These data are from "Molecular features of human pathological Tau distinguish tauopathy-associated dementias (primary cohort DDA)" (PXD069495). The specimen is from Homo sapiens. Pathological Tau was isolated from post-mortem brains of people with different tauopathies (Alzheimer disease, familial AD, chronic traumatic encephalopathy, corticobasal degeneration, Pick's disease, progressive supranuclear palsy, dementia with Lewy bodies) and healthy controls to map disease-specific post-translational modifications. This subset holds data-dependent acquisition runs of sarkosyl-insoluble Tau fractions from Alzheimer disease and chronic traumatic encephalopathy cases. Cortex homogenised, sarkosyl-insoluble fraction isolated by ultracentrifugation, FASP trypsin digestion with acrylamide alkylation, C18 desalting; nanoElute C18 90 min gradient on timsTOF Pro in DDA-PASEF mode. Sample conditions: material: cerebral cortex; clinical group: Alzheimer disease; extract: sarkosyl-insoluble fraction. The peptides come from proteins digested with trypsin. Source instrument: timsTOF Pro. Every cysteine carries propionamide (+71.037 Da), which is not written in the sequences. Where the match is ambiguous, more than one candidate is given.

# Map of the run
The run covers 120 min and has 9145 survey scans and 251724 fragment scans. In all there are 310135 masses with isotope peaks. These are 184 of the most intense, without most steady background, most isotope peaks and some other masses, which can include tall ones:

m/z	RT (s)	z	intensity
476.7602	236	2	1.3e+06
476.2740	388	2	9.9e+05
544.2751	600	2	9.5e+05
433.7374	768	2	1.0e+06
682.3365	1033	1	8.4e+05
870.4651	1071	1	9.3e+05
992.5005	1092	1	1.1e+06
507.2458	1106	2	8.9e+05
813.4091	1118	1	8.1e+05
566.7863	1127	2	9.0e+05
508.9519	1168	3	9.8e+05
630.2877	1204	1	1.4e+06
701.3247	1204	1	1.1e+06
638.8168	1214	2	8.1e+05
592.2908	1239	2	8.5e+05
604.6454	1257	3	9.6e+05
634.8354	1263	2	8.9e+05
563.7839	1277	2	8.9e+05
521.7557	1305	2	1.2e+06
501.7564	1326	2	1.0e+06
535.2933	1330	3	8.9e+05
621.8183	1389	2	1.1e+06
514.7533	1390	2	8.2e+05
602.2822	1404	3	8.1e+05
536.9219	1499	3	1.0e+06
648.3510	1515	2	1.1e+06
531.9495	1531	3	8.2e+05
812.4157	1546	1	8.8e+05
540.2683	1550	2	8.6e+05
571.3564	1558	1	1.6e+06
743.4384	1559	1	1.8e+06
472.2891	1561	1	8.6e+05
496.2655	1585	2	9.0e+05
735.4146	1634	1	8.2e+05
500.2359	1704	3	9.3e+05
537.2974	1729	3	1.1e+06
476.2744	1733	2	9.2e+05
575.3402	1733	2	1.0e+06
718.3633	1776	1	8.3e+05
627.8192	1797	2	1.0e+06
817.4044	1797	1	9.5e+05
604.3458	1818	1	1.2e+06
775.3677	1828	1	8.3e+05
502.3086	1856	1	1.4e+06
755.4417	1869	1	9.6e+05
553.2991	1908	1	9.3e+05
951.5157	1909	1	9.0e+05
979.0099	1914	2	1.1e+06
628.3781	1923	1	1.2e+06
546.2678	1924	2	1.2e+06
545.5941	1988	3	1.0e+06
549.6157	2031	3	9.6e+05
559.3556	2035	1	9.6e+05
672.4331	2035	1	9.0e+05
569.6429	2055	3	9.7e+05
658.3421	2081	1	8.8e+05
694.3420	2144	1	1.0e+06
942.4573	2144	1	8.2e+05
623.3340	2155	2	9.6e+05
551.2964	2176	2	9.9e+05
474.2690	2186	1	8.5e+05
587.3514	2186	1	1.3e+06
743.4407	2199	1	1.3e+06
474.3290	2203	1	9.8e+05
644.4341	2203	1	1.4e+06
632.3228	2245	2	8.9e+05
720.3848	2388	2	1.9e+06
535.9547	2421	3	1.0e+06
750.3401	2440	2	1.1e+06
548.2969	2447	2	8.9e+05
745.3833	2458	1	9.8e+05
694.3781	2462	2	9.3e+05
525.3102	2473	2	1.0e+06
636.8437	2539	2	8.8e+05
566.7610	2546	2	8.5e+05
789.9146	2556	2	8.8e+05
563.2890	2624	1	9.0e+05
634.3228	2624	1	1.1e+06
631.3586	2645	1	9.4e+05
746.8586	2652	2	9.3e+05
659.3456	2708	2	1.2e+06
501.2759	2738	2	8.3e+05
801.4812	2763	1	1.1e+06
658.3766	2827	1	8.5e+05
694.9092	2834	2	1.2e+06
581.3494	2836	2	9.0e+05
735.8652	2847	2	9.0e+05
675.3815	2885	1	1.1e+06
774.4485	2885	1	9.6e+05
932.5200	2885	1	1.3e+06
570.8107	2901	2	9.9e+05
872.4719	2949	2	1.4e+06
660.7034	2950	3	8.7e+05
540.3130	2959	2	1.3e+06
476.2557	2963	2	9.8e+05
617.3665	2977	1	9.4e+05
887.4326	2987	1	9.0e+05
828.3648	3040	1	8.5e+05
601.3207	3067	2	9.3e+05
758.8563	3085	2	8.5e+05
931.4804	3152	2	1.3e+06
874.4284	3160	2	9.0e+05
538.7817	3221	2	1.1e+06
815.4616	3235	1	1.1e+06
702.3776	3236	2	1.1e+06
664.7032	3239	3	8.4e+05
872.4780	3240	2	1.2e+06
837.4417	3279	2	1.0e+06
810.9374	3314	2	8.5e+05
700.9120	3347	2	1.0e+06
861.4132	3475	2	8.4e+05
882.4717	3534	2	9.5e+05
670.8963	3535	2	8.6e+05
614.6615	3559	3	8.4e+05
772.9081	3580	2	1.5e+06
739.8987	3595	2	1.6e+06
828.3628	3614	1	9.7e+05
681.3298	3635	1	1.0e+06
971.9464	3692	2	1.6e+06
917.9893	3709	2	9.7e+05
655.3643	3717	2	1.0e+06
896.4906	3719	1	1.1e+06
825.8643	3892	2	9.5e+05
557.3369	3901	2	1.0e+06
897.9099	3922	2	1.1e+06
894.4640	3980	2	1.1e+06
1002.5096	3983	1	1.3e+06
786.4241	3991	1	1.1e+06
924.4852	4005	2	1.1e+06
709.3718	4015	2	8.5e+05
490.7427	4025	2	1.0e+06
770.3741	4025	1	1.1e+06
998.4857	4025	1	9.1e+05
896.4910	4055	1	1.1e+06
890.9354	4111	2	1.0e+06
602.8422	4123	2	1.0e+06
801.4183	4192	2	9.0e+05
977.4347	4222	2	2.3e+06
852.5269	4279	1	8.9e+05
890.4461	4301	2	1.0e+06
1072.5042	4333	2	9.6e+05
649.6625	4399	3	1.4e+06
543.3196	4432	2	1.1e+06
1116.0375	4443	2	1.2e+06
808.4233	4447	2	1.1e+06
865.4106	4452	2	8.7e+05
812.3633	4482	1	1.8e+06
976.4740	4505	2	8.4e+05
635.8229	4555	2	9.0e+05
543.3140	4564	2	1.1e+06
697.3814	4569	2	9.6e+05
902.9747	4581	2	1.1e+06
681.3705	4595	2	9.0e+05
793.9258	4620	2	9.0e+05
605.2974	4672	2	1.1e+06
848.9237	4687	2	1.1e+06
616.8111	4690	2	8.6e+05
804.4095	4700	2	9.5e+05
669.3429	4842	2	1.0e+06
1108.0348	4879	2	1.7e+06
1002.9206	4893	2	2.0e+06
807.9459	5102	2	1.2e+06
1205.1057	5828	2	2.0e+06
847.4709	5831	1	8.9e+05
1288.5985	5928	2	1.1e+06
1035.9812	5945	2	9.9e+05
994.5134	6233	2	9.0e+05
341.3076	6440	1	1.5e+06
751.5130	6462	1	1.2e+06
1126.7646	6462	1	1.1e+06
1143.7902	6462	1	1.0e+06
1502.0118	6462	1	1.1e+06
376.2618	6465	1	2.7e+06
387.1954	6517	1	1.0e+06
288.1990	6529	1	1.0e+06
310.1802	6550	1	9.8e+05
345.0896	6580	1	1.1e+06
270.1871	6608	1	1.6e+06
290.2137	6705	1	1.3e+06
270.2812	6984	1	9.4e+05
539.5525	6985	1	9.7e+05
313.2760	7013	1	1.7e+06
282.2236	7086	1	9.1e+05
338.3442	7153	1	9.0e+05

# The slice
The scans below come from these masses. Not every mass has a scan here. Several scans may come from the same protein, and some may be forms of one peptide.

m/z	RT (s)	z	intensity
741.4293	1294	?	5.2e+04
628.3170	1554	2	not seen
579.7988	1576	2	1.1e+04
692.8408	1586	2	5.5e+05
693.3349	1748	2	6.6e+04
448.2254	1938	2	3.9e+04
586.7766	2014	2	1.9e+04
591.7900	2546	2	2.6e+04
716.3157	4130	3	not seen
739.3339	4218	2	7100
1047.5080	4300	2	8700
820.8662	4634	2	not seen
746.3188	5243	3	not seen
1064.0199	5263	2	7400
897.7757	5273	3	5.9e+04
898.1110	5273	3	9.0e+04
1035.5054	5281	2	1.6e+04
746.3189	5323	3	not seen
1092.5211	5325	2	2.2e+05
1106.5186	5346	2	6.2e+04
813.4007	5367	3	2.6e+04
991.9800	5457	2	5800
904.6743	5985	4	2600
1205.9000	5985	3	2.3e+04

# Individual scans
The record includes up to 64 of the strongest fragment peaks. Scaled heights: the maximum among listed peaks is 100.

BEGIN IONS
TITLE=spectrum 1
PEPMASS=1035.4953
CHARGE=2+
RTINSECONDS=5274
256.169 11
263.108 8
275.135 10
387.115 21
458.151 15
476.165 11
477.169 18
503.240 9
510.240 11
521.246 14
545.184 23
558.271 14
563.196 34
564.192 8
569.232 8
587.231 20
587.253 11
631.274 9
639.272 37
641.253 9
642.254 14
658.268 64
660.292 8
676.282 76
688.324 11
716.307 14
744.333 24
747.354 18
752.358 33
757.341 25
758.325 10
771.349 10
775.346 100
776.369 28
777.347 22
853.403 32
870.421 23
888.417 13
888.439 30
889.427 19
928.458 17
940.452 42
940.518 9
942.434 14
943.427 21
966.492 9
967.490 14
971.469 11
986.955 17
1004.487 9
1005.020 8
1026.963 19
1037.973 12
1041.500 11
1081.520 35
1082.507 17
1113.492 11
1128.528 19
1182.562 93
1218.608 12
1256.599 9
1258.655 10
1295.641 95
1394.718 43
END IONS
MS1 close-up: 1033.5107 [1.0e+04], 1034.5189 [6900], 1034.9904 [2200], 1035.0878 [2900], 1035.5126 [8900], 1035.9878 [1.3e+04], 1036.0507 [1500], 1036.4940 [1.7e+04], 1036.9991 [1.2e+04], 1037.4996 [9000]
Leading candidate: SDSDASLVITDLTLEDYGR (99%)
Protein: Hyaluronan and proteoglycan link protein 1 (HAPLN1, P10915)
Fragment matches:
b4-H2O+ 387.115
b5-H2O+ 458.151
b5+ 476.165
y4+ 510.240
b6-H2O+ 545.184
b6+ 563.196
y5+ 639.272
b7-H2O+ 658.268
b7+ 676.282
a8+ 747.354
y6+ 752.358
b8-H2O+ 757.341
b8+ 775.346
y7+ 853.403
b9-H2O+ 870.421
b9+ 888.439
y8+ 966.492
b10-H2O+ 971.469
y9+ 1081.520
y10+ 1182.562
y11+ 1295.641
y12+ 1394.718

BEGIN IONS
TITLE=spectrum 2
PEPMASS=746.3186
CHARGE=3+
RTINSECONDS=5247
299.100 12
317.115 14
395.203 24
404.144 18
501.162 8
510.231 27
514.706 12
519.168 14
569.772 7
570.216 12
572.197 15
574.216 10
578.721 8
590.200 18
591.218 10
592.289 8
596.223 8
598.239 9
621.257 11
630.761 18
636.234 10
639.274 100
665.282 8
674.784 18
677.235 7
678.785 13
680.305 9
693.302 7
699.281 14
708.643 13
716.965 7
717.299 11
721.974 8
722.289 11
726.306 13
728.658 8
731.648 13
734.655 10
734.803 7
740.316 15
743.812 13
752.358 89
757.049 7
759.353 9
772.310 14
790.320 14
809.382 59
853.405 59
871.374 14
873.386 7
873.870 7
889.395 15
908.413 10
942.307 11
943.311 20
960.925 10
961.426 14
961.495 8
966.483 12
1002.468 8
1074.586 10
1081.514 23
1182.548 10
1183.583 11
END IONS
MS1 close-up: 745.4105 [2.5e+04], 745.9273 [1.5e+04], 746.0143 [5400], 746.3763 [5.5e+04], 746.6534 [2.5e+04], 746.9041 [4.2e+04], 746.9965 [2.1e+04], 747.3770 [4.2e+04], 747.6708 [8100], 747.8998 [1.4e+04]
Relative to scan 1, the neutral mass is about 166.96 Da heavier. Recurring here: scan 1's y4+, y5+, y6+, y7+ and y8+.
Leading candidate: GGSDSDASLVITDLTLEDYGR plus an iron(III) ion in place of three protons (+52.911 Da), site not determined (90%)
Protein: Hyaluronan and proteoglycan link protein 1 (HAPLN1, P10915)
Fragment matches:
b4-H2O+ 299.100
b4+ 317.115
y3+ 395.203
b5+ 404.144
b6-H2O+ 501.162
y4+ 510.231
b6+ 519.168
b7-H2O+ 572.197
b7+ 590.200
y5-H2O+ 621.257
y5+ 639.274
y11++ 674.784
b8+ 677.235
parent-H2O+++ 740.316
y6+ 752.358
b9-H2O+ 772.310
b9+ 790.320
y7+ 853.405
b10-H2O+ 871.374
b10+ 889.395
y16-H2O++ 908.413
y17++ 960.925
y17++ isotope 961.426
y8+ 966.483
b11+ 1002.468

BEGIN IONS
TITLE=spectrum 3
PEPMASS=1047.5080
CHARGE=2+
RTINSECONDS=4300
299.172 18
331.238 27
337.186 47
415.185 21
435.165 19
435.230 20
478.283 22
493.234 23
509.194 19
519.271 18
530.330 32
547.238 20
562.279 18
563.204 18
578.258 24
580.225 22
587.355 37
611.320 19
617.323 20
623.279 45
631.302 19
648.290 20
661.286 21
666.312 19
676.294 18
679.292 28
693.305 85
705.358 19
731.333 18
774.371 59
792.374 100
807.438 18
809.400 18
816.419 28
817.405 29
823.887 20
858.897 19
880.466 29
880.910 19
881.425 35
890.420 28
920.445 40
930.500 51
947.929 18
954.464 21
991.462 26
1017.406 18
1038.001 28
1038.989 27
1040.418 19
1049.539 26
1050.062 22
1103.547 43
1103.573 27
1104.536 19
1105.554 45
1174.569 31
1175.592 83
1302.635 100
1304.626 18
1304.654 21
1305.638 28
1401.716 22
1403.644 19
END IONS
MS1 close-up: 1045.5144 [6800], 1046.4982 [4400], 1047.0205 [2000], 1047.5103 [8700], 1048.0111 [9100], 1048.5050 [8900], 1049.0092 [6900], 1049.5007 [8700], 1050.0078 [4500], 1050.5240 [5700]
Leading candidate: LTYDEAVQACLNDGAQIAK (99%)
Protein: Hyaluronan and proteoglycan link protein 1 (HAPLN1, P10915)
Fragment matches:
int. AVQ 299.172
y3+ 331.238
int. DEAV 415.185
b4+ 493.234
y5+ 530.330
y6+ 587.355
b6+ 693.305
b7-H2O+ 774.371
b7+ 792.374
y8+ 816.419
b8+ 920.445
b9+ 991.462
parent-NH3++ 1038.989
y10+ 1103.547
y11+ 1174.569
y12+ 1302.635
y13+ 1401.716

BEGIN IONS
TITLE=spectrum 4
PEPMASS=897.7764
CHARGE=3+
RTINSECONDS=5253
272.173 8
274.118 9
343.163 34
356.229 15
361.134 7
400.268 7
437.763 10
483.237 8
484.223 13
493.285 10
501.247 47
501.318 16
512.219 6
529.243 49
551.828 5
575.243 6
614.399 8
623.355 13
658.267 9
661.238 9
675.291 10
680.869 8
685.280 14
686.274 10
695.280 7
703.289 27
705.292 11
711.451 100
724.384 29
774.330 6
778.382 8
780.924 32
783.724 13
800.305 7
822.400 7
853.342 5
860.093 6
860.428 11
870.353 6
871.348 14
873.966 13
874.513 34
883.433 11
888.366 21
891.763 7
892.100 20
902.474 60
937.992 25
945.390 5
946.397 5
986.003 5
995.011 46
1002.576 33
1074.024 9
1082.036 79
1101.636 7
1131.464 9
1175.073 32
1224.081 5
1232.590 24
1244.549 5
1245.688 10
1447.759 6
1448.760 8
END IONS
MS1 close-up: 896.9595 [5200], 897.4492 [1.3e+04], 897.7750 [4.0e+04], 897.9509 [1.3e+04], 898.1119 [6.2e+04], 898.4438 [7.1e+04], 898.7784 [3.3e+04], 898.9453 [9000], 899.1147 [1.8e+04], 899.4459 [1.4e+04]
Leading candidate: GGLDWCNAGWLSDGSVQYPITKPR (99%)
Protein: Hyaluronan and proteoglycan link protein 1 (HAPLN1, P10915)
Fragment matches:
y2+ 272.173
b4+ 343.163
y6++ 356.229
int. WC 361.134
y3+ 400.268
y7++ 437.763
y8-NH3++ 493.285
a5+ 501.247
y4+ 501.318
b5+ 529.243
y5+ 614.399
y11++ 623.355
a6+ 675.291
y12++ 680.869
b6-H2O+ 685.280
b6+ 703.289
y6+ 711.451
y13++ 724.384
y14++ 780.924
b7-NH3+ 800.305
b8-H2O+ 870.353
b8-NH3+ 871.348
y15++ 873.966
y7+ 874.513
b8+ 888.366
parent-H2O+++ 891.763
parent-NH3+++ 892.100
y16++ 902.474
y17++ 937.992
b9+ 945.390
b9+ isotope 946.397
y18-H2O++ 986.003
y18++ 995.011
y8+ 1002.576
y19++ 1082.036
y9+ 1101.636
b10+ 1131.464
y20++ 1175.073
y21-NH3++ 1224.081
y21++ 1232.590
b11+ 1244.549
y11+ 1245.688
y13+ 1447.759
y13+ isotope 1448.760

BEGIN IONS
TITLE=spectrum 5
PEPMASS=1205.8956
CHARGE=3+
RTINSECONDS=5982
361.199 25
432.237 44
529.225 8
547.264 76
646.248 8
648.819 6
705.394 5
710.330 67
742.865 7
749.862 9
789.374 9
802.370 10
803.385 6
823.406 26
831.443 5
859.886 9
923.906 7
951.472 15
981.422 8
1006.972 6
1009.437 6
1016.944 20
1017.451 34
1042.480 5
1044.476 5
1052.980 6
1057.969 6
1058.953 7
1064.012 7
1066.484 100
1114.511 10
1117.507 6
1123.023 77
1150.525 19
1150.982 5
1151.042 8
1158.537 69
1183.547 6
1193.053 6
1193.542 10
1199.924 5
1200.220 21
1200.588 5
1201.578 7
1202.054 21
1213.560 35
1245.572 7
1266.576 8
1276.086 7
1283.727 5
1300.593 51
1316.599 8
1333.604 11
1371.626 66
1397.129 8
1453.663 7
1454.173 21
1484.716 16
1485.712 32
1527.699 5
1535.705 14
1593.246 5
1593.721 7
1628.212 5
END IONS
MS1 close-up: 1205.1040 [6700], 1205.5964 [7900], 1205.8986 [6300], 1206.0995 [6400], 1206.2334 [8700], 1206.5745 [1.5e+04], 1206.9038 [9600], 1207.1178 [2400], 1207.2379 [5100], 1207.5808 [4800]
Leading candidate: YNLNFHEAQQACLDQDAVIASFDQLYDAWR (99%)
Protein: Hyaluronan and proteoglycan link protein 1 (HAPLN1, P10915)
Fragment matches:
y2+ 361.199
y3+ 432.237
y4+ 547.264
y5+ 710.330
y12++ 742.865
b6+ 789.374
b13++ 802.370
y6+ 823.406
b14++ 859.886
b15++ 923.906
y7+ 951.472
b16++ 981.422
y17++ 1006.972
b17++ 1016.944
b17++ isotope 1017.451
b18-NH3++ 1057.969
y8+ 1066.484
b19-NH3++ 1114.511
b9+ 1117.507
b19++ 1123.023
y19++ 1150.525
b20++ 1158.537
b21-H2O++ 1193.053
b21-NH3++ 1193.542
parent-NH3+++ 1200.220
b21++ 1202.054
y9+ 1213.560
b10+ 1245.572
b22-H2O++ 1266.576
y10+ 1300.593
b11+ 1316.599
y11+ 1371.626
b24++ 1397.129
b25++ 1453.663
b25++ isotope 1454.173
y12+ 1484.716
b28++ 1628.212

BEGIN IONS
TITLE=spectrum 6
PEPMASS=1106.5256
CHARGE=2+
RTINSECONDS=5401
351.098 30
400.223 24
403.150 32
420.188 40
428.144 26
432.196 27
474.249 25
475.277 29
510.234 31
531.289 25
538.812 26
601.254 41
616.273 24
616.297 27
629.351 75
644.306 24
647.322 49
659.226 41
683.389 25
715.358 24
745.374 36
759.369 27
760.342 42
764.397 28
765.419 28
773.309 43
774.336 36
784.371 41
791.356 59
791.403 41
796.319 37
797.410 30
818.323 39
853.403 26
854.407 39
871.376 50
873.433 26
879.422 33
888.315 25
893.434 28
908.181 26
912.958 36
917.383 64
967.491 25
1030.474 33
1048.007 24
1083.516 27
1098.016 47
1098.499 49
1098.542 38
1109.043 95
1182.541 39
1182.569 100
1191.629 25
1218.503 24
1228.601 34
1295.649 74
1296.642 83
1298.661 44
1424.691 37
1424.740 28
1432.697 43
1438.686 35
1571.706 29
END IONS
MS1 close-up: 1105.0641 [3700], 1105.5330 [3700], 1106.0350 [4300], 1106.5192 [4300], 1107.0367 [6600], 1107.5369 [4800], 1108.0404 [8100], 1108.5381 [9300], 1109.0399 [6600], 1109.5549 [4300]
Leading candidate: [+27.9949]-GGSDSDASLVITDLTLEDYGR (30%) / something unlisted (70%)
Protein: Hyaluronan and proteoglycan link protein 1 (HAPLN1, P10915), if the peptide is right
Fragment matches:
y4+ 510.234
b9+ 818.323
y7+ 853.403
b10+ 917.383
b11+ 1030.474
parent-NH3++ 1098.016
y10+ 1182.569
y11+ 1295.649
y11+ isotope 1296.642

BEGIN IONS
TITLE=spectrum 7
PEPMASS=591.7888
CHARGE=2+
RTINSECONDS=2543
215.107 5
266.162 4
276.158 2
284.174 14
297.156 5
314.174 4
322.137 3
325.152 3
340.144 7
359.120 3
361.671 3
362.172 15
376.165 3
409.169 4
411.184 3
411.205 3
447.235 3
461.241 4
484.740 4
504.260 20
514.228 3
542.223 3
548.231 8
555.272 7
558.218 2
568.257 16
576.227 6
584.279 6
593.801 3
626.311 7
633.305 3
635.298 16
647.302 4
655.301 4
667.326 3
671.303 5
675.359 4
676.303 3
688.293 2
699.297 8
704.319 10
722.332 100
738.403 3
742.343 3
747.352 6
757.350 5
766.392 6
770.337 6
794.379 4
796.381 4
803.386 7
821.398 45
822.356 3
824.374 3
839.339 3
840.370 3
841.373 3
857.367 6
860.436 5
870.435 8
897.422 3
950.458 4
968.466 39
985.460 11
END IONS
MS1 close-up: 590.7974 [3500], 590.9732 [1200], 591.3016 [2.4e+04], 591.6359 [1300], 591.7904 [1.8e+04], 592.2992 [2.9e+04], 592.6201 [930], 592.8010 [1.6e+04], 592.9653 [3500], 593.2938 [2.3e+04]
Leading candidate: DVFVSMGYHK (99%)
Protein: Hyaluronan and proteoglycan link protein 1 (HAPLN1, P10915)
Fragment matches:
b2+ 215.107
y2-H2O+ 266.162
y2+ 284.174
y6++ 361.671
b3+ 362.172
y7++ 411.205
y3+ 447.235
b4+ 461.241
y8++ 484.740
y4+ 504.260
y5+ 635.298
y6-H2O+ 704.319
y6+ 722.332
y7-H2O+ 803.386
y7+ 821.398
y8-H2O+ 950.458
y8+ 968.466

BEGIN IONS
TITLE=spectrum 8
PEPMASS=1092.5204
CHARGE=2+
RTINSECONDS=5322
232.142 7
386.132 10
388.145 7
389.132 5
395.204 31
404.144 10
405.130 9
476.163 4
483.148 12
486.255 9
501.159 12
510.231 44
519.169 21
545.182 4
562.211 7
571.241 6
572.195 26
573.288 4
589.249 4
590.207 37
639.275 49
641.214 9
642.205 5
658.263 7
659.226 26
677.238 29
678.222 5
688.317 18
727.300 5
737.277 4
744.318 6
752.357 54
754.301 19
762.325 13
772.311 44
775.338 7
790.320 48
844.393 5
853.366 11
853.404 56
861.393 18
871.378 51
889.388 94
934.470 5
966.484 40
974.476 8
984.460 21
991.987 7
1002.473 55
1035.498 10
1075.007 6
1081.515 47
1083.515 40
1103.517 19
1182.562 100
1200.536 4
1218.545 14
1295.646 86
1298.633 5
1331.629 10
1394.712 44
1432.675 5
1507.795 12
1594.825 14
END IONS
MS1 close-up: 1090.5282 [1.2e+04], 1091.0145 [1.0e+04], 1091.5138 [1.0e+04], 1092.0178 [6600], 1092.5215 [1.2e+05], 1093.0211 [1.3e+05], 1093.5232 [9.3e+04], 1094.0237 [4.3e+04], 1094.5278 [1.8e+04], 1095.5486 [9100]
Against scan 2, this peptide measures about 52.91 Da lighter. The peaks in common include that scan's b10+, b11+, y3+, y4+, y5+, y6+, y7+ and y8+. Moved by the same mass, divided by the ion's charge: scan 2's y17++ to 934.470.
Leading candidate: GGSDSDASLVITDLTLEDYGR (99%)
Protein: Hyaluronan and proteoglycan link protein 1 (HAPLN1, P10915)
Fragment matches:
y2+ 232.142
b5-H2O+ 386.132
int. DSDA 389.132
y3+ 395.204
b5+ 404.144
b6-H2O+ 501.159
y4+ 510.231
b6+ 519.169
a7+ 562.211
b7-H2O+ 572.195
b7+ 590.207
y5+ 639.275
b8-H2O+ 659.226
b8+ 677.238
y6+ 752.357
a9+ 762.325
b9-H2O+ 772.311
b9+ 790.320
y7+ 853.404
a10+ 861.393
b10-H2O+ 871.378
b10+ 889.388
y17++ 934.470
y8+ 966.484
a11+ 974.476
b11-H2O+ 984.460
y18++ 991.987
b11+ 1002.473
y19++ 1035.498
y9+ 1081.515
parent-H2O++ 1083.515
b12+ 1103.517
y10+ 1182.562
b13-H2O+ 1200.536
b13+ 1218.545
y11+ 1295.646
b14+ 1331.629
y12+ 1394.712
b15+ 1432.675
y13+ 1507.795
y14+ 1594.825

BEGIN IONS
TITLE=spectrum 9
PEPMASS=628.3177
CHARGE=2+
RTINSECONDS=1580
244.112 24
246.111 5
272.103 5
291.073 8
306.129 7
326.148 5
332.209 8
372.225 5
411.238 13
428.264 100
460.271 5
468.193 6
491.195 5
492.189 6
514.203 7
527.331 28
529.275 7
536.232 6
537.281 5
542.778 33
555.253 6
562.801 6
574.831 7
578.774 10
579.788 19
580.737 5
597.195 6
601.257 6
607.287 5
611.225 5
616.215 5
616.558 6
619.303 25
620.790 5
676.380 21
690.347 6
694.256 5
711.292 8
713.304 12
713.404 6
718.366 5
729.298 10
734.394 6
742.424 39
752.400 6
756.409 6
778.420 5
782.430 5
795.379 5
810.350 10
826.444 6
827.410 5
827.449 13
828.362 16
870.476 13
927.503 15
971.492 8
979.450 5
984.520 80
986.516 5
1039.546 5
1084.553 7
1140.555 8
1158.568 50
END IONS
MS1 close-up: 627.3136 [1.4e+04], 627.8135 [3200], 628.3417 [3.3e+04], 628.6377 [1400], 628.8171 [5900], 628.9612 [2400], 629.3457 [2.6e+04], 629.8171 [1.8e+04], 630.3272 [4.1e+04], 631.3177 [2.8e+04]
Leading candidate: PCGGQNTVPGVR (99%)
Protein: Hyaluronan and proteoglycan link protein 1 (HAPLN1, P10915)
Fragment matches:
a2+ 244.112
b2+ 272.103
y4-NH3+ 411.238
y4+ 428.264
b5+ 514.203
y5+ 527.331
y11++ 579.788
b6-NH3+ 611.225
parent-H2O++ 619.303
b7-H2O+ 711.292
b7+ 729.298
y7+ 742.424
b8-H2O+ 810.350
b8+ 828.362
y8+ 870.476
y9+ 927.503
y10+ 984.520
y11-H2O+ 1140.555
y11+ 1158.568

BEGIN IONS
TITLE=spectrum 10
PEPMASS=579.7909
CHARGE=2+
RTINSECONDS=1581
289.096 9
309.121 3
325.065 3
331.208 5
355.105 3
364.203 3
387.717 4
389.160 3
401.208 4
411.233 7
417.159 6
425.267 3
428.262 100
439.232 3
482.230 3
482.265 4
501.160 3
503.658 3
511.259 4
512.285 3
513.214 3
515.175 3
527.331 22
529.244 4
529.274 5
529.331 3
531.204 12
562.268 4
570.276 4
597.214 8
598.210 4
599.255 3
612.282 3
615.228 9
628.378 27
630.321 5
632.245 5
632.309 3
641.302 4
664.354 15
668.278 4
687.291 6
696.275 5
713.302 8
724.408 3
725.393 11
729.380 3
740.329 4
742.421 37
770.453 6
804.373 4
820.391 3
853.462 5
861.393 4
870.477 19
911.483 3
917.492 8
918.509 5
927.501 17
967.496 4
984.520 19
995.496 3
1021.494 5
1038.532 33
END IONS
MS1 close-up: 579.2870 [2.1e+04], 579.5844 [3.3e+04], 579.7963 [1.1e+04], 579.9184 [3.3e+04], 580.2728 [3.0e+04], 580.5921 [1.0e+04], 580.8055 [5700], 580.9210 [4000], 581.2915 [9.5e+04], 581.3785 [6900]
Compared with scan 9, this peptide measures about 97.05 Da lighter. The peaks in common include that scan's y4+, y5+, y7+, y8+, y9+ and y10+. Shifted by that mass: that scan's b5+ to 417.159 (b4+ here), b7+ to 632.245 (b6+ here).
Leading candidate: CGGQNTVPGVR (99%)
Protein: Hyaluronan and proteoglycan link protein 1 (HAPLN1, P10915)
Fragment matches:
b3+ 289.096
y3+ 331.208
a4+ 389.160
y4-NH3+ 411.233
b4+ 417.159
y4+ 428.262
y5+ 527.331
b5+ 531.204
y6+ 628.378
b6+ 632.245
b7-H2O+ 713.302
y7-H2O+ 724.408
y7-NH3+ 725.393
y7+ 742.421
y8-NH3+ 853.462
y8+ 870.477
y9+ 927.501
y10-NH3+ 967.496
y10+ 984.520

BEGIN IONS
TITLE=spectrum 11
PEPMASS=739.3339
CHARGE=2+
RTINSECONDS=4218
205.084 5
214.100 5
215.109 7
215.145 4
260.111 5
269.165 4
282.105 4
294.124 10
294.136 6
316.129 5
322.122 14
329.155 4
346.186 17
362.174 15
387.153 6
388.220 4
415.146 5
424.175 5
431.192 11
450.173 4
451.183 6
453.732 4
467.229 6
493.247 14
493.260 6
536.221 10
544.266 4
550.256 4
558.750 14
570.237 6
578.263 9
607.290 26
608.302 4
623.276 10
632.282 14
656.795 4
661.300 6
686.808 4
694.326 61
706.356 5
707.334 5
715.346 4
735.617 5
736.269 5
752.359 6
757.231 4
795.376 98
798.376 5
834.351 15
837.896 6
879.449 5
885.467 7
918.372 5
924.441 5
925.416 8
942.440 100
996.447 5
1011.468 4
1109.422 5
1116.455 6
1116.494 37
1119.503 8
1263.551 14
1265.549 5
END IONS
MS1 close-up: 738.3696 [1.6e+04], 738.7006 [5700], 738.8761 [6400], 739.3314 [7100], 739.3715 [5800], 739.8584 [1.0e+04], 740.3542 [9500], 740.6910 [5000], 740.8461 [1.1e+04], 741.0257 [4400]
Leading candidate: DVFCFTSNFNGR (99%)
Protein: Hyaluronan and proteoglycan link protein 1 (HAPLN1, P10915)
Fragment matches:
int. FC 322.122
y3-NH3+ 329.155
y3+ 346.186
b3+ 362.174
y4+ 493.247
b4+ 536.221
y9++ 558.750
int. FCFT 570.237
y5+ 607.290
y10-H2O++ 623.276
y10++ 632.282
y6+ 694.326
y7+ 795.376
y8-H2O+ 924.441
y8-NH3+ 925.416
y8+ 942.440
y9+ 1116.494
y10+ 1263.551

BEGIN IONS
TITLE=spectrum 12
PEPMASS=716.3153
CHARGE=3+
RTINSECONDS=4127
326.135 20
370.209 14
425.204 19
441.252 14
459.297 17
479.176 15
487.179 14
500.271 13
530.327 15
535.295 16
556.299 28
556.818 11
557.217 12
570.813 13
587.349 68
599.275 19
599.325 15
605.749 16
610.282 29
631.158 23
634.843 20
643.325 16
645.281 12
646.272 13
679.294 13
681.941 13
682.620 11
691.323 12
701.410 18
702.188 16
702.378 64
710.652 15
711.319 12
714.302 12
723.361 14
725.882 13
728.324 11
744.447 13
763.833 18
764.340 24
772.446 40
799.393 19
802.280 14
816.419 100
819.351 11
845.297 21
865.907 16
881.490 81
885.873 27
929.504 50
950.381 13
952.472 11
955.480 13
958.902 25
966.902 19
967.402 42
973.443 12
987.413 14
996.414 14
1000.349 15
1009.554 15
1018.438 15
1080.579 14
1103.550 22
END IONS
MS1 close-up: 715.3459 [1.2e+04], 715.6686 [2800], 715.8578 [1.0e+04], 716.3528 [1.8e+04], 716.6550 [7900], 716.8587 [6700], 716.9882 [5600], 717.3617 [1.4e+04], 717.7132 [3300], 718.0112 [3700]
Relative to scan 3, the neutral mass is about 52.92 Da heavier. Recurring here: scan 3's y5+, y6+, y8+ and y10+.
Leading candidate: LTYDEAVQACLNDGAQIAK plus an iron(III) ion in place of three protons (+52.911 Da), site not determined (90%)
Protein: Hyaluronan and proteoglycan link protein 1 (HAPLN1, P10915)
Fragment matches:
int. AVQA 370.209
y4+ 459.297
y5+ 530.327
y6+ 587.349
y7+ 702.378
y8-NH3+ 799.393
y8+ 816.419
y9+ 929.504
y17++ 966.902
y17++ isotope 967.402
y10+ 1103.550

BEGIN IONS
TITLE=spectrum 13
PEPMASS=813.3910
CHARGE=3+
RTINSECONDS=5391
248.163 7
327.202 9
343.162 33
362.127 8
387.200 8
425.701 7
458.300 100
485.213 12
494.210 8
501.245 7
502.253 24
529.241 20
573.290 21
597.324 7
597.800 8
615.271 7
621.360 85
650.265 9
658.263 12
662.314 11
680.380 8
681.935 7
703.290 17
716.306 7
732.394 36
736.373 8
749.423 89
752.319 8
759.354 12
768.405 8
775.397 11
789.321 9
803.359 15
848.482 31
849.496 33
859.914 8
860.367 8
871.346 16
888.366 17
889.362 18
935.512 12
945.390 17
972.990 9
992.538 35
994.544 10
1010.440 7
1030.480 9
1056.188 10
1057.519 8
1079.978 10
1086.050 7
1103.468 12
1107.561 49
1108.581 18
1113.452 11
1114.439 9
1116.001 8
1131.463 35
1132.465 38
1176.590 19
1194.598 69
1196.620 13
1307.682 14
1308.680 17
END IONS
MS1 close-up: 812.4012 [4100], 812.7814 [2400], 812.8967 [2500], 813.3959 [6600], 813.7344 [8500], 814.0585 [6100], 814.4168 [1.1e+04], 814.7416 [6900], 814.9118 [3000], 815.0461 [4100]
Against scan 4, this peptide measures about 253.16 Da lighter. The peaks in common include that scan's b4+, b5+, b6+, b8+, b9+ and b10+. Shifted by that mass: scan 4's y4+ to 248.163 (y2+ here), y6+ to 458.300 (y4+ here), y7+ to 621.360 (y5+ here), y8+ to 749.423 (y6+ here), y9+ to 848.482 (y7+ here).
Leading candidate: GGLDWCNAGWLSDGSVQYPITK (99%)
Protein: Hyaluronan and proteoglycan link protein 1 (HAPLN1, P10915)
Fragment matches:
y2+ 248.163
b4+ 343.162
int. WLS 387.200
y4+ 458.300
a5+ 501.245
b5+ 529.241
y11++ 597.800
y5+ 621.360
b6+ 703.290
y6-NH3+ 732.394
y6+ 749.423
y7+ 848.482
y16-NH3++ 859.914
a8+ 860.367
b8-NH3+ 871.346
b8+ 888.366
y8+ 935.512
b9+ 945.390
y9+ 992.538
a10+ 1103.468
y10+ 1107.561
b10-H2O+ 1113.452
b10-NH3+ 1114.439
b10+ 1131.463
b10+ isotope 1132.465
y11-H2O+ 1176.590
y11+ 1194.598
y12+ 1307.682
y12+ isotope 1308.680

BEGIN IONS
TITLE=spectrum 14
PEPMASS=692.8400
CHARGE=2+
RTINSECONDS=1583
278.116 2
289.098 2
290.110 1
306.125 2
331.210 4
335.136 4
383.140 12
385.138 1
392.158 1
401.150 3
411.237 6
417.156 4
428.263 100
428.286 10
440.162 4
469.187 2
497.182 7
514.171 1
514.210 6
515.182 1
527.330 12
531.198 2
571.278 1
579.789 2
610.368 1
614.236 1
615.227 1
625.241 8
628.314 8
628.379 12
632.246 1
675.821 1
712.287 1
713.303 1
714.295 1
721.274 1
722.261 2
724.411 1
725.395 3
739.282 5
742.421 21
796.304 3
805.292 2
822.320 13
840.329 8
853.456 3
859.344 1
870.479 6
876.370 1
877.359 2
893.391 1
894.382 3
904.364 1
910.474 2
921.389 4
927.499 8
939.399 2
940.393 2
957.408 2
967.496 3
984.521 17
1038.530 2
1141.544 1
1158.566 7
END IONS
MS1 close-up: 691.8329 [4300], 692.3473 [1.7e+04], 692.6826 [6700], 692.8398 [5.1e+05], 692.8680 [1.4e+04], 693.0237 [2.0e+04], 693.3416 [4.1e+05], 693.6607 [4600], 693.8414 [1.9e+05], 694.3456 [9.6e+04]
Compared with scan 9, this peptide measures about 129.04 Da heavier. The peaks in common include scan 9's y4+, y5+, y7+, y8+, y9+, y10+, y11+ and y11++. Shifted by that mass: scan 9's b2+ to 401.150 (b3+ here), b8+ to 957.408 (b9+ here).
Leading candidate: EPCGGQNTVPGVR (99%)
Protein: Hyaluronan and proteoglycan link protein 1 (HAPLN1, P10915)
Fragment matches:
int. CGG 289.098
y3+ 331.210
b3-H2O+ 383.140
b3+ 401.150
y4-NH3+ 411.237
int. CGGQ 417.156
y4+ 428.263
b4-H2O+ 440.162
b5-H2O+ 497.182
int. PCGGQ 514.210
y5+ 527.330
y11-NH3++ 571.278
y11++ 579.789
y6-H2O+ 610.368
b6-H2O+ 625.241
y12++ 628.314
y6+ 628.379
y7-H2O+ 724.411
y7-NH3+ 725.395
b7-H2O+ 739.282
y7+ 742.421
b8-H2O+ 840.329
y8-NH3+ 853.456
y8+ 870.479
y9-NH3+ 910.474
y9+ 927.499
b9-H2O+ 939.399
b9-NH3+ 940.393
b9+ 957.408
y10-NH3+ 967.496
y10+ 984.521
y11-NH3+ 1141.544
y11+ 1158.566

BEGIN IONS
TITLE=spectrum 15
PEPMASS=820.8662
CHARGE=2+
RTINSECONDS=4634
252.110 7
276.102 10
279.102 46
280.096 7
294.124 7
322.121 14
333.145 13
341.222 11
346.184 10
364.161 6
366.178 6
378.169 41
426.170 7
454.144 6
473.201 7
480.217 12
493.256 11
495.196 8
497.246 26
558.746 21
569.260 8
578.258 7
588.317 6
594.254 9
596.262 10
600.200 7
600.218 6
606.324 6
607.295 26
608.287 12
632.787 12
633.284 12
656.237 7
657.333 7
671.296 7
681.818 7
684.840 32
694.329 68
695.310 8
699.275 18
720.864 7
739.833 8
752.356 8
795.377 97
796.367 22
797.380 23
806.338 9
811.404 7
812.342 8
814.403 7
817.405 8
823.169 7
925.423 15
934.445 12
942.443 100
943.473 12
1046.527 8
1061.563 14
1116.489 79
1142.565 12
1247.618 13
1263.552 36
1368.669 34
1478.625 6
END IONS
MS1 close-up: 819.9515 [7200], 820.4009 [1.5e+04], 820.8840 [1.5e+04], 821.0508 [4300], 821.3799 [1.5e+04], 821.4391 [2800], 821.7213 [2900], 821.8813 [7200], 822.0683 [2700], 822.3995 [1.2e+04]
Compared with scan 11, the neutral mass is about 163.06 Da heavier. The peaks in common include that scan's y4+, y5+, y6+, y7+, y8+, y9+, y9++ and y10+. Shifted by that mass: scan 11's b4+ to 699.275 (b5+ here).
Leading candidate: YDVFCFTSNFNGR (99%)
Protein: Hyaluronan and proteoglycan link protein 1 (HAPLN1, P10915)
Fragment matches:
b2+ 279.102
int. FC 322.121
y3+ 346.184
b3+ 378.169
y4+ 493.256
y9++ 558.746
y5+ 607.295
y11++ 681.818
y6+ 694.329
b5+ 699.275
y7+ 795.377
parent-NH3++ 812.342
y8-NH3+ 925.423
y8+ 942.443
y9+ 1116.489
y10+ 1263.552

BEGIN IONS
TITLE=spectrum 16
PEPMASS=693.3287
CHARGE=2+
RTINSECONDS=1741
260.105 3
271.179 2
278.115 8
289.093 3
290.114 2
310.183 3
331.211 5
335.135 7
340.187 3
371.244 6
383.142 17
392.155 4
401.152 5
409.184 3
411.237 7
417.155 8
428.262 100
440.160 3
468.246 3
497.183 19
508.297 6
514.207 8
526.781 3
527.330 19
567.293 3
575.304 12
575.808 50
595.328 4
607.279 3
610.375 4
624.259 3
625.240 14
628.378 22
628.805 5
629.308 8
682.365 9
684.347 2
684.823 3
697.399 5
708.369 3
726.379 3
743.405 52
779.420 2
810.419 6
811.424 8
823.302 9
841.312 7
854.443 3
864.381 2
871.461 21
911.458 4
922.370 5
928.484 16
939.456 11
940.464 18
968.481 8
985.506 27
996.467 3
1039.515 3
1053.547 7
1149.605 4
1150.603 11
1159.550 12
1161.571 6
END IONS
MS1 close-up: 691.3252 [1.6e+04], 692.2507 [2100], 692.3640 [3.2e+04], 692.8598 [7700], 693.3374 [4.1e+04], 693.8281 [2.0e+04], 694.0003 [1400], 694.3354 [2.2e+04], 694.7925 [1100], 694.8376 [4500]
Against scan 14, the neutral mass is about 0.98 Da heavier. Shared peaks include scan 14's b3+, y3+, y4+, y5+ and y6+. Shifted by that mass: scan 14's y7+ to 743.405, y8+ to 871.461, y9+ to 928.484, y10+ to 985.506, y11+ to 1159.550.
Leading candidate: EPCGGQN[+0.9840]TVPGVR (99%)
Protein: Hyaluronan and proteoglycan link protein 1 (HAPLN1, P10915)
Fragment matches:
y3+ 331.211
b3-H2O+ 383.142
b3+ 401.152
y4-NH3+ 411.237
int. CGGQ 417.155
y4+ 428.262
b4-H2O+ 440.160
b5-H2O+ 497.183
int. PCGGQ 514.207
y5+ 527.330
b6-H2O+ 625.240
y6+ 628.378
y12++ 628.805
y7-NH3+ 726.379
y7+ 743.405
b8-H2O+ 841.312
y8-NH3+ 854.443
y8+ 871.461
y9-NH3+ 911.458
y9+ 928.484
y10-NH3+ 968.481
y10+ 985.506
y11+ 1159.550

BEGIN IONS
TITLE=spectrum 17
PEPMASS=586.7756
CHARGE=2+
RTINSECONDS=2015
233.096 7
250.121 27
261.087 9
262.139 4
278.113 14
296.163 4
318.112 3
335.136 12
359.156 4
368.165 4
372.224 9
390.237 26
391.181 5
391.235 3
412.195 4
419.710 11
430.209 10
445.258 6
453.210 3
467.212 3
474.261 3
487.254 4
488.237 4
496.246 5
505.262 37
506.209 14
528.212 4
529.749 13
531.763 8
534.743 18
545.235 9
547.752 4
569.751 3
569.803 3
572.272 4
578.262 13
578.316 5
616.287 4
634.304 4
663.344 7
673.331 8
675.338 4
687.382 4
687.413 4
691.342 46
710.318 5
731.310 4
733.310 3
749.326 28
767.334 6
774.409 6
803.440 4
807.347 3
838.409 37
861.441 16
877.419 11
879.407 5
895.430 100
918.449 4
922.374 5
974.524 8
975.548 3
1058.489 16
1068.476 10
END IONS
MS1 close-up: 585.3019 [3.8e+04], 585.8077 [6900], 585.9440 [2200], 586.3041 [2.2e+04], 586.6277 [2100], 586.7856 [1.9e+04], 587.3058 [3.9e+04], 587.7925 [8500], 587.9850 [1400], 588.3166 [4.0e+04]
Leading candidate: NYGFWDKDK (99%)
Protein: Hyaluronan and proteoglycan link protein 1 (HAPLN1, P10915)
Fragment matches:
a2+ 250.121
b2-NH3+ 261.087
y2+ 262.139
b2+ 278.113
b3-NH3+ 318.112
b3+ 335.136
int. DKD 359.156
y3-H2O+ 372.224
y3+ 390.237
y6++ 419.710
int. WDK 430.209
y4-H2O+ 487.254
y4-NH3+ 488.237
y4+ 505.262
y8++ 529.749
int. WDKD 545.235
parent-NH3++ 578.262
y5-H2O+ 673.331
y5+ 691.342
y6+ 838.409
y7-H2O+ 877.419
y7+ 895.430
y8+ 1058.489

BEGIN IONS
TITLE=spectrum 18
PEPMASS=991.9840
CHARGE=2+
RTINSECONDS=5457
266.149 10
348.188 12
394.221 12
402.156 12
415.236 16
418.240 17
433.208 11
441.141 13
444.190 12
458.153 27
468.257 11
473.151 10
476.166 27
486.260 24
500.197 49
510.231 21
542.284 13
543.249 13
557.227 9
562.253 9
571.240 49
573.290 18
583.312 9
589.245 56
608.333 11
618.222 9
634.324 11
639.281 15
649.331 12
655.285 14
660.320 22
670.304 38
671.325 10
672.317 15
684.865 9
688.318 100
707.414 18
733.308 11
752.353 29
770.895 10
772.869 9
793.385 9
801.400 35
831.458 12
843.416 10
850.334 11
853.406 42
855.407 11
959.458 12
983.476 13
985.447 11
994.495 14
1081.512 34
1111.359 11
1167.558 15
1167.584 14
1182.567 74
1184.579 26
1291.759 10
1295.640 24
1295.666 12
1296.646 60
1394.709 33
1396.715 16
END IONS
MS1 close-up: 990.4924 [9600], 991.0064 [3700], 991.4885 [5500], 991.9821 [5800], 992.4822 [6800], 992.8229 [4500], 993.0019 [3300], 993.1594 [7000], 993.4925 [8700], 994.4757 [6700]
Against scan 1, the neutral mass is about 87.02 Da lighter. Shared peaks include scan 1's y4+, y5+, y6+, y7+, y9+, y10+, y11+ and y12+. Shifted by that mass: that scan's b6+ to 476.166 (b5+ here), b7+ to 589.245 (b6+ here), b8+ to 688.318 (b7+ here), b9+ to 801.400 (b8+ here).
Leading candidate: DSDASLVITDLTLEDYGR (99%)
Protein: Hyaluronan and proteoglycan link protein 1 (HAPLN1, P10915)
Fragment matches:
b5-H2O+ 458.153
b5+ 476.166
y4+ 510.231
b6-H2O+ 571.240
b6+ 589.245
y5+ 639.281
a7+ 660.320
b7-H2O+ 670.304
b7+ 688.318
y6+ 752.353
b8+ 801.400
y7+ 853.406
parent-NH3++ 983.476
y9+ 1081.512
y10+ 1182.567
y11+ 1295.640
y12+ 1394.709

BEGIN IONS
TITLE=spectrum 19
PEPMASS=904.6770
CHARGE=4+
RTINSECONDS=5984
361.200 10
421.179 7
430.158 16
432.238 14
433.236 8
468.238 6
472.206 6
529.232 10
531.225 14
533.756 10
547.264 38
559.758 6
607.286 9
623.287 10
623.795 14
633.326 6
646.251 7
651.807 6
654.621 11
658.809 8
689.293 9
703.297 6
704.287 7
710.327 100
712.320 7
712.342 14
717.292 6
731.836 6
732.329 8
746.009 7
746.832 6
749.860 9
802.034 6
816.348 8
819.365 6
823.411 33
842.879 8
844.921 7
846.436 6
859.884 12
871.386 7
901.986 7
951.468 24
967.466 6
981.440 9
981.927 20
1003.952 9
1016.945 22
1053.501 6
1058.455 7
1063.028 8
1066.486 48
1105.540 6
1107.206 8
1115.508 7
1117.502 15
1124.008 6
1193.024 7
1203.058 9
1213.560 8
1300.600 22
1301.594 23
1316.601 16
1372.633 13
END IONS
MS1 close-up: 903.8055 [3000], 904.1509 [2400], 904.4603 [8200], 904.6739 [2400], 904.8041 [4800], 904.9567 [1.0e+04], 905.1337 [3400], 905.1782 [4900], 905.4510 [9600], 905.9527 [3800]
Same neutral mass as scan 5, in a different charge state and at about the same time. The peaks in common include scan 5's y3+, y4+, y5+, y6+, y7+, y8+, y9+ and y10+.
Leading candidate: YNLNFHEAQQACLDQDAVIASFDQLYDAWR (99%)
Protein: Hyaluronan and proteoglycan link protein 1 (HAPLN1, P10915)
Fragment matches:
y2+ 361.200
int. DQDA 430.158
y3+ 432.238
int. LDQD 472.206
int. CLDQ 531.225
y8++ 533.756
y4+ 547.264
y9++ 607.286
b10++ 623.287
b11++ 658.809
y5+ 710.327
y6+ 823.411
b14++ 859.884
y7+ 951.468
b16++ 981.440
b17++ 1016.945
y8+ 1066.486
b9+ 1117.502
y9+ 1213.560
y10+ 1300.600
y10+ isotope 1301.594
b11+ 1316.601

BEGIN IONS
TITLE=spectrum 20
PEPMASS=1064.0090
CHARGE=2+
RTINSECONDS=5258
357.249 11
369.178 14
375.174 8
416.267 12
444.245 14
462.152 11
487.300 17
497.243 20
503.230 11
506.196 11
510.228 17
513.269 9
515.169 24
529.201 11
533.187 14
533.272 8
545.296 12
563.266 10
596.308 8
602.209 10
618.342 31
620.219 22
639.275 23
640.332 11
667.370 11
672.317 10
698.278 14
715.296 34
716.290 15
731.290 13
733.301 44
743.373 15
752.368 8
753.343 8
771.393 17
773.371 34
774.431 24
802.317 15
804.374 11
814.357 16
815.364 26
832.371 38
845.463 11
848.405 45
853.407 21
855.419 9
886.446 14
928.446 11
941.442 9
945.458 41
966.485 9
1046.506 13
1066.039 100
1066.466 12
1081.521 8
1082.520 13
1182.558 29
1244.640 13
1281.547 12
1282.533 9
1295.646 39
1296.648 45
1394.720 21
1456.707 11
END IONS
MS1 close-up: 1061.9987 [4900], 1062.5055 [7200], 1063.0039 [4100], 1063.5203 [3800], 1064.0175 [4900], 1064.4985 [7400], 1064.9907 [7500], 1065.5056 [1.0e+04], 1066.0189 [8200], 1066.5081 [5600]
Relative to scan 8, the neutral mass is about 57.02 Da lighter. Shared peaks include scan 8's y5+, y6+, y7+, y8+, y9+, y10+, y11+ and y12+. Shifted by that mass: that scan's b6+ to 462.152 (b5+ here), b7+ to 533.187 (b6+ here), b8+ to 620.219 (b7+ here), b9+ to 733.301 (b8+ here), b10+ to 832.371 (b9+ here).
Leading candidate: GSDSDASLVITDLTLEDYGR (99%)
Protein: Hyaluronan and proteoglycan link protein 1 (HAPLN1, P10915)
Fragment matches:
b5+ 462.152
y4+ 510.228
b6-H2O+ 515.169
b6+ 533.187
b7-H2O+ 602.209
b7+ 620.219
y5+ 639.275
b8-H2O+ 715.296
b8+ 733.301
y6+ 752.368
a9+ 804.374
b9-H2O+ 814.357
b9+ 832.371
y7+ 853.407
b10+ 945.458
y8+ 966.485
b11+ 1046.506
y9+ 1081.521
y10+ 1182.558
y11+ 1295.646
y11+ isotope 1296.648
y12+ 1394.720

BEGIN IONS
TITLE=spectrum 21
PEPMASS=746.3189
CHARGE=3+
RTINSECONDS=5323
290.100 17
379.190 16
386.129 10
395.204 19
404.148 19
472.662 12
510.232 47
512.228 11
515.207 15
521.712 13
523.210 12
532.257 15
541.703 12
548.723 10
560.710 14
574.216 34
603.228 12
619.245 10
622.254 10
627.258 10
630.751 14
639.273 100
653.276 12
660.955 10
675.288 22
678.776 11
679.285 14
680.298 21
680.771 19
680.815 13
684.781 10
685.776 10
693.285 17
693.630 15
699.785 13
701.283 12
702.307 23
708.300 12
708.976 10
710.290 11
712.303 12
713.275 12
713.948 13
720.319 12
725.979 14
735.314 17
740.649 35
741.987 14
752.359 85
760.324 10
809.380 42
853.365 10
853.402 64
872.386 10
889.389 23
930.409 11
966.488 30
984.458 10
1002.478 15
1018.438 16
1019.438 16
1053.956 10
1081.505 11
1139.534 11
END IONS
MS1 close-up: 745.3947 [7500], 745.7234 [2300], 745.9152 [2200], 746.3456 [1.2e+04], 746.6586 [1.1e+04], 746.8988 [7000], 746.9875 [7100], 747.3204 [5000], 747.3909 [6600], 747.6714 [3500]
Leading candidate: unknown

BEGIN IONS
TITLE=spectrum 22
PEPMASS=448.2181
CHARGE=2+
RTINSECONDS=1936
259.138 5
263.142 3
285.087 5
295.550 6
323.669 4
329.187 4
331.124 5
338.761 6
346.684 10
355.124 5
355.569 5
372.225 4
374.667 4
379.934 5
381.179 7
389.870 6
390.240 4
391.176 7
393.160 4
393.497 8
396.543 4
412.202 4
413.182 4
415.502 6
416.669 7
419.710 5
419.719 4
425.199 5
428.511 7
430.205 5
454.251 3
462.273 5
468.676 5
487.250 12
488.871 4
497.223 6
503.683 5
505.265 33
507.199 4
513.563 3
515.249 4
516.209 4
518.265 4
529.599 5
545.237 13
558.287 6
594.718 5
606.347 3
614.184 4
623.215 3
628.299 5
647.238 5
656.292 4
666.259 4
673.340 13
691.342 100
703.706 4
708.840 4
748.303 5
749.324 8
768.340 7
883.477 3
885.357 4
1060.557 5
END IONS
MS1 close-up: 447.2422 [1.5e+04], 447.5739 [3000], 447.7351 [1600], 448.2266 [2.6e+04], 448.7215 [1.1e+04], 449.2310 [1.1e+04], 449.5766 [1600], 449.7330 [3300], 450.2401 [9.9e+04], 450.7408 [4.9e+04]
Compared with scan 17, the neutral mass is about 277.12 Da lighter. The peaks in common include scan 17's y3+, y4+, y5+ and y6++.
Leading candidate: GFWDKDK (98%)
Protein: Hyaluronan and proteoglycan link protein 1 (HAPLN1, P10915)
Fragment matches:
y3-H2O+ 372.225
y3+ 390.240
b3+ 391.176
y6++ 419.710
y4-H2O+ 487.250
y4+ 505.265
int. WDKD 545.237
y5-H2O+ 673.340
y5+ 691.342
b6+ 749.324

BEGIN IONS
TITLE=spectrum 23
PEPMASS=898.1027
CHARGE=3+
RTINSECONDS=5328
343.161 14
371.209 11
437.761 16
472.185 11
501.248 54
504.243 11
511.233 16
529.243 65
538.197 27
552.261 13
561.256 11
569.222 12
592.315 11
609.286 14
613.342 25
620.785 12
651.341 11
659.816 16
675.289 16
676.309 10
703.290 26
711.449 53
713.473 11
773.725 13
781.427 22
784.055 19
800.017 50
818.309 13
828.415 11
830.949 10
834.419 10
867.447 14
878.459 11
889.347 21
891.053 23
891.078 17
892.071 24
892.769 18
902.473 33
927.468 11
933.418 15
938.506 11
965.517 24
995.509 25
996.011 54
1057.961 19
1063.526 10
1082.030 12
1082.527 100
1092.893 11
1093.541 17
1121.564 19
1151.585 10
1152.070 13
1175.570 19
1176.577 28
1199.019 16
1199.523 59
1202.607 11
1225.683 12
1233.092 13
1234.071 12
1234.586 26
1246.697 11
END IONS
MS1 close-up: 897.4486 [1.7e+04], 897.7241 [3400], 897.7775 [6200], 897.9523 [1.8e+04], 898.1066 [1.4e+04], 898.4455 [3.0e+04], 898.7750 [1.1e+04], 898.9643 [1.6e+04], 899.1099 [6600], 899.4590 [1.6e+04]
Compared with scan 4, this peptide measures about 0.98 Da heavier. Shared peaks include that scan's b4+, b5+, b6+, y6+, y7++ and y16++. Moved by the same mass, divided by the ion's charge: that scan's b8+ to 889.347, y18++ to 995.509, y19++ to 1082.527, y20++ to 1175.570, y21++ to 1233.092.
Leading candidate: GGLDWCN[+0.9840]AGWLSDGSVQYPITKPR (85%) / something unlisted (15%)
Protein: Hyaluronan and proteoglycan link protein 1 (HAPLN1, P10915)
Fragment matches:
b4+ 343.161
y7++ 437.761
a5+ 501.248
b5-H2O+ 511.233
b5+ 529.243
a6+ 675.289
b6+ 703.290
y6+ 711.449
b7+ 818.309
b8+ 889.347
y16++ 902.473
y18++ 995.509
y18++ isotope 996.011
y19++ 1082.527
y20++ 1175.570
y21++ 1233.092

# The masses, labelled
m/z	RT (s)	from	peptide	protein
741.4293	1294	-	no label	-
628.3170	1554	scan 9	PCGGQNTVPGVR	HAPLN1
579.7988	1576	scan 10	CGGQNTVPGVR	HAPLN1
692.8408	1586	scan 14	EPCGGQNTVPGVR	HAPLN1
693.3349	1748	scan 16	EPCGGQN[+0.9840]TVPGVR	HAPLN1
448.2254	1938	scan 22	GFWDKDK	HAPLN1
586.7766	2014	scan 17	NYGFWDKDK	HAPLN1
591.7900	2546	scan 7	DVFVSMGYHK	HAPLN1
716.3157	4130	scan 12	LTYDEAVQACLNDGAQIAK + an iron(III) ion in place of three protons (+52.911 Da) (site open)	HAPLN1
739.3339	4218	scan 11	DVFCFTSNFNGR	HAPLN1
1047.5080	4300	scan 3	LTYDEAVQACLNDGAQIAK	HAPLN1
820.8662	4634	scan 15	YDVFCFTSNFNGR	HAPLN1
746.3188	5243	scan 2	GGSDSDASLVITDLTLEDYGR plus an iron(III) ion in place of three protons (+52.911 Da), site not determined	HAPLN1
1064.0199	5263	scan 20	GSDSDASLVITDLTLEDYGR	HAPLN1
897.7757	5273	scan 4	GGLDWCNAGWLSDGSVQYPITKPR	HAPLN1
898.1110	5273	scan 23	GGLDWCN[+0.9840]AGWLSDGSVQYPITKPR	HAPLN1
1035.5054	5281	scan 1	SDSDASLVITDLTLEDYGR	HAPLN1
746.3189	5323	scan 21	no label	-
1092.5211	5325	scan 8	GGSDSDASLVITDLTLEDYGR	HAPLN1
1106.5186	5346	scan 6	[+27.9949]-GGSDSDASLVITDLTLEDYGR (only a guess)	HAPLN1, if the peptide is right
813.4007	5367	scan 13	GGLDWCNAGWLSDGSVQYPITK	HAPLN1
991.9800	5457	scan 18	DSDASLVITDLTLEDYGR	HAPLN1
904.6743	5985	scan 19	YNLNFHEAQQACLDQDAVIASFDQLYDAWR	HAPLN1
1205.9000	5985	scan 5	YNLNFHEAQQACLDQDAVIASFDQLYDAWR	HAPLN1

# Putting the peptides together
- Scans 1, 2, 3, 4, 5, 7, 8, 9, 10, 11, 12, 13, 14, 15, 16, 17, 18, 19, 20, 22 and 23: 16 peptides of Hyaluronan and proteoglycan link protein 1 (HAPLN1, P10915). These scans cover residues 93-102, 116-136, 170-245, 248-260 and 270-288 of its 354 residues. Scan 6 may belong here too.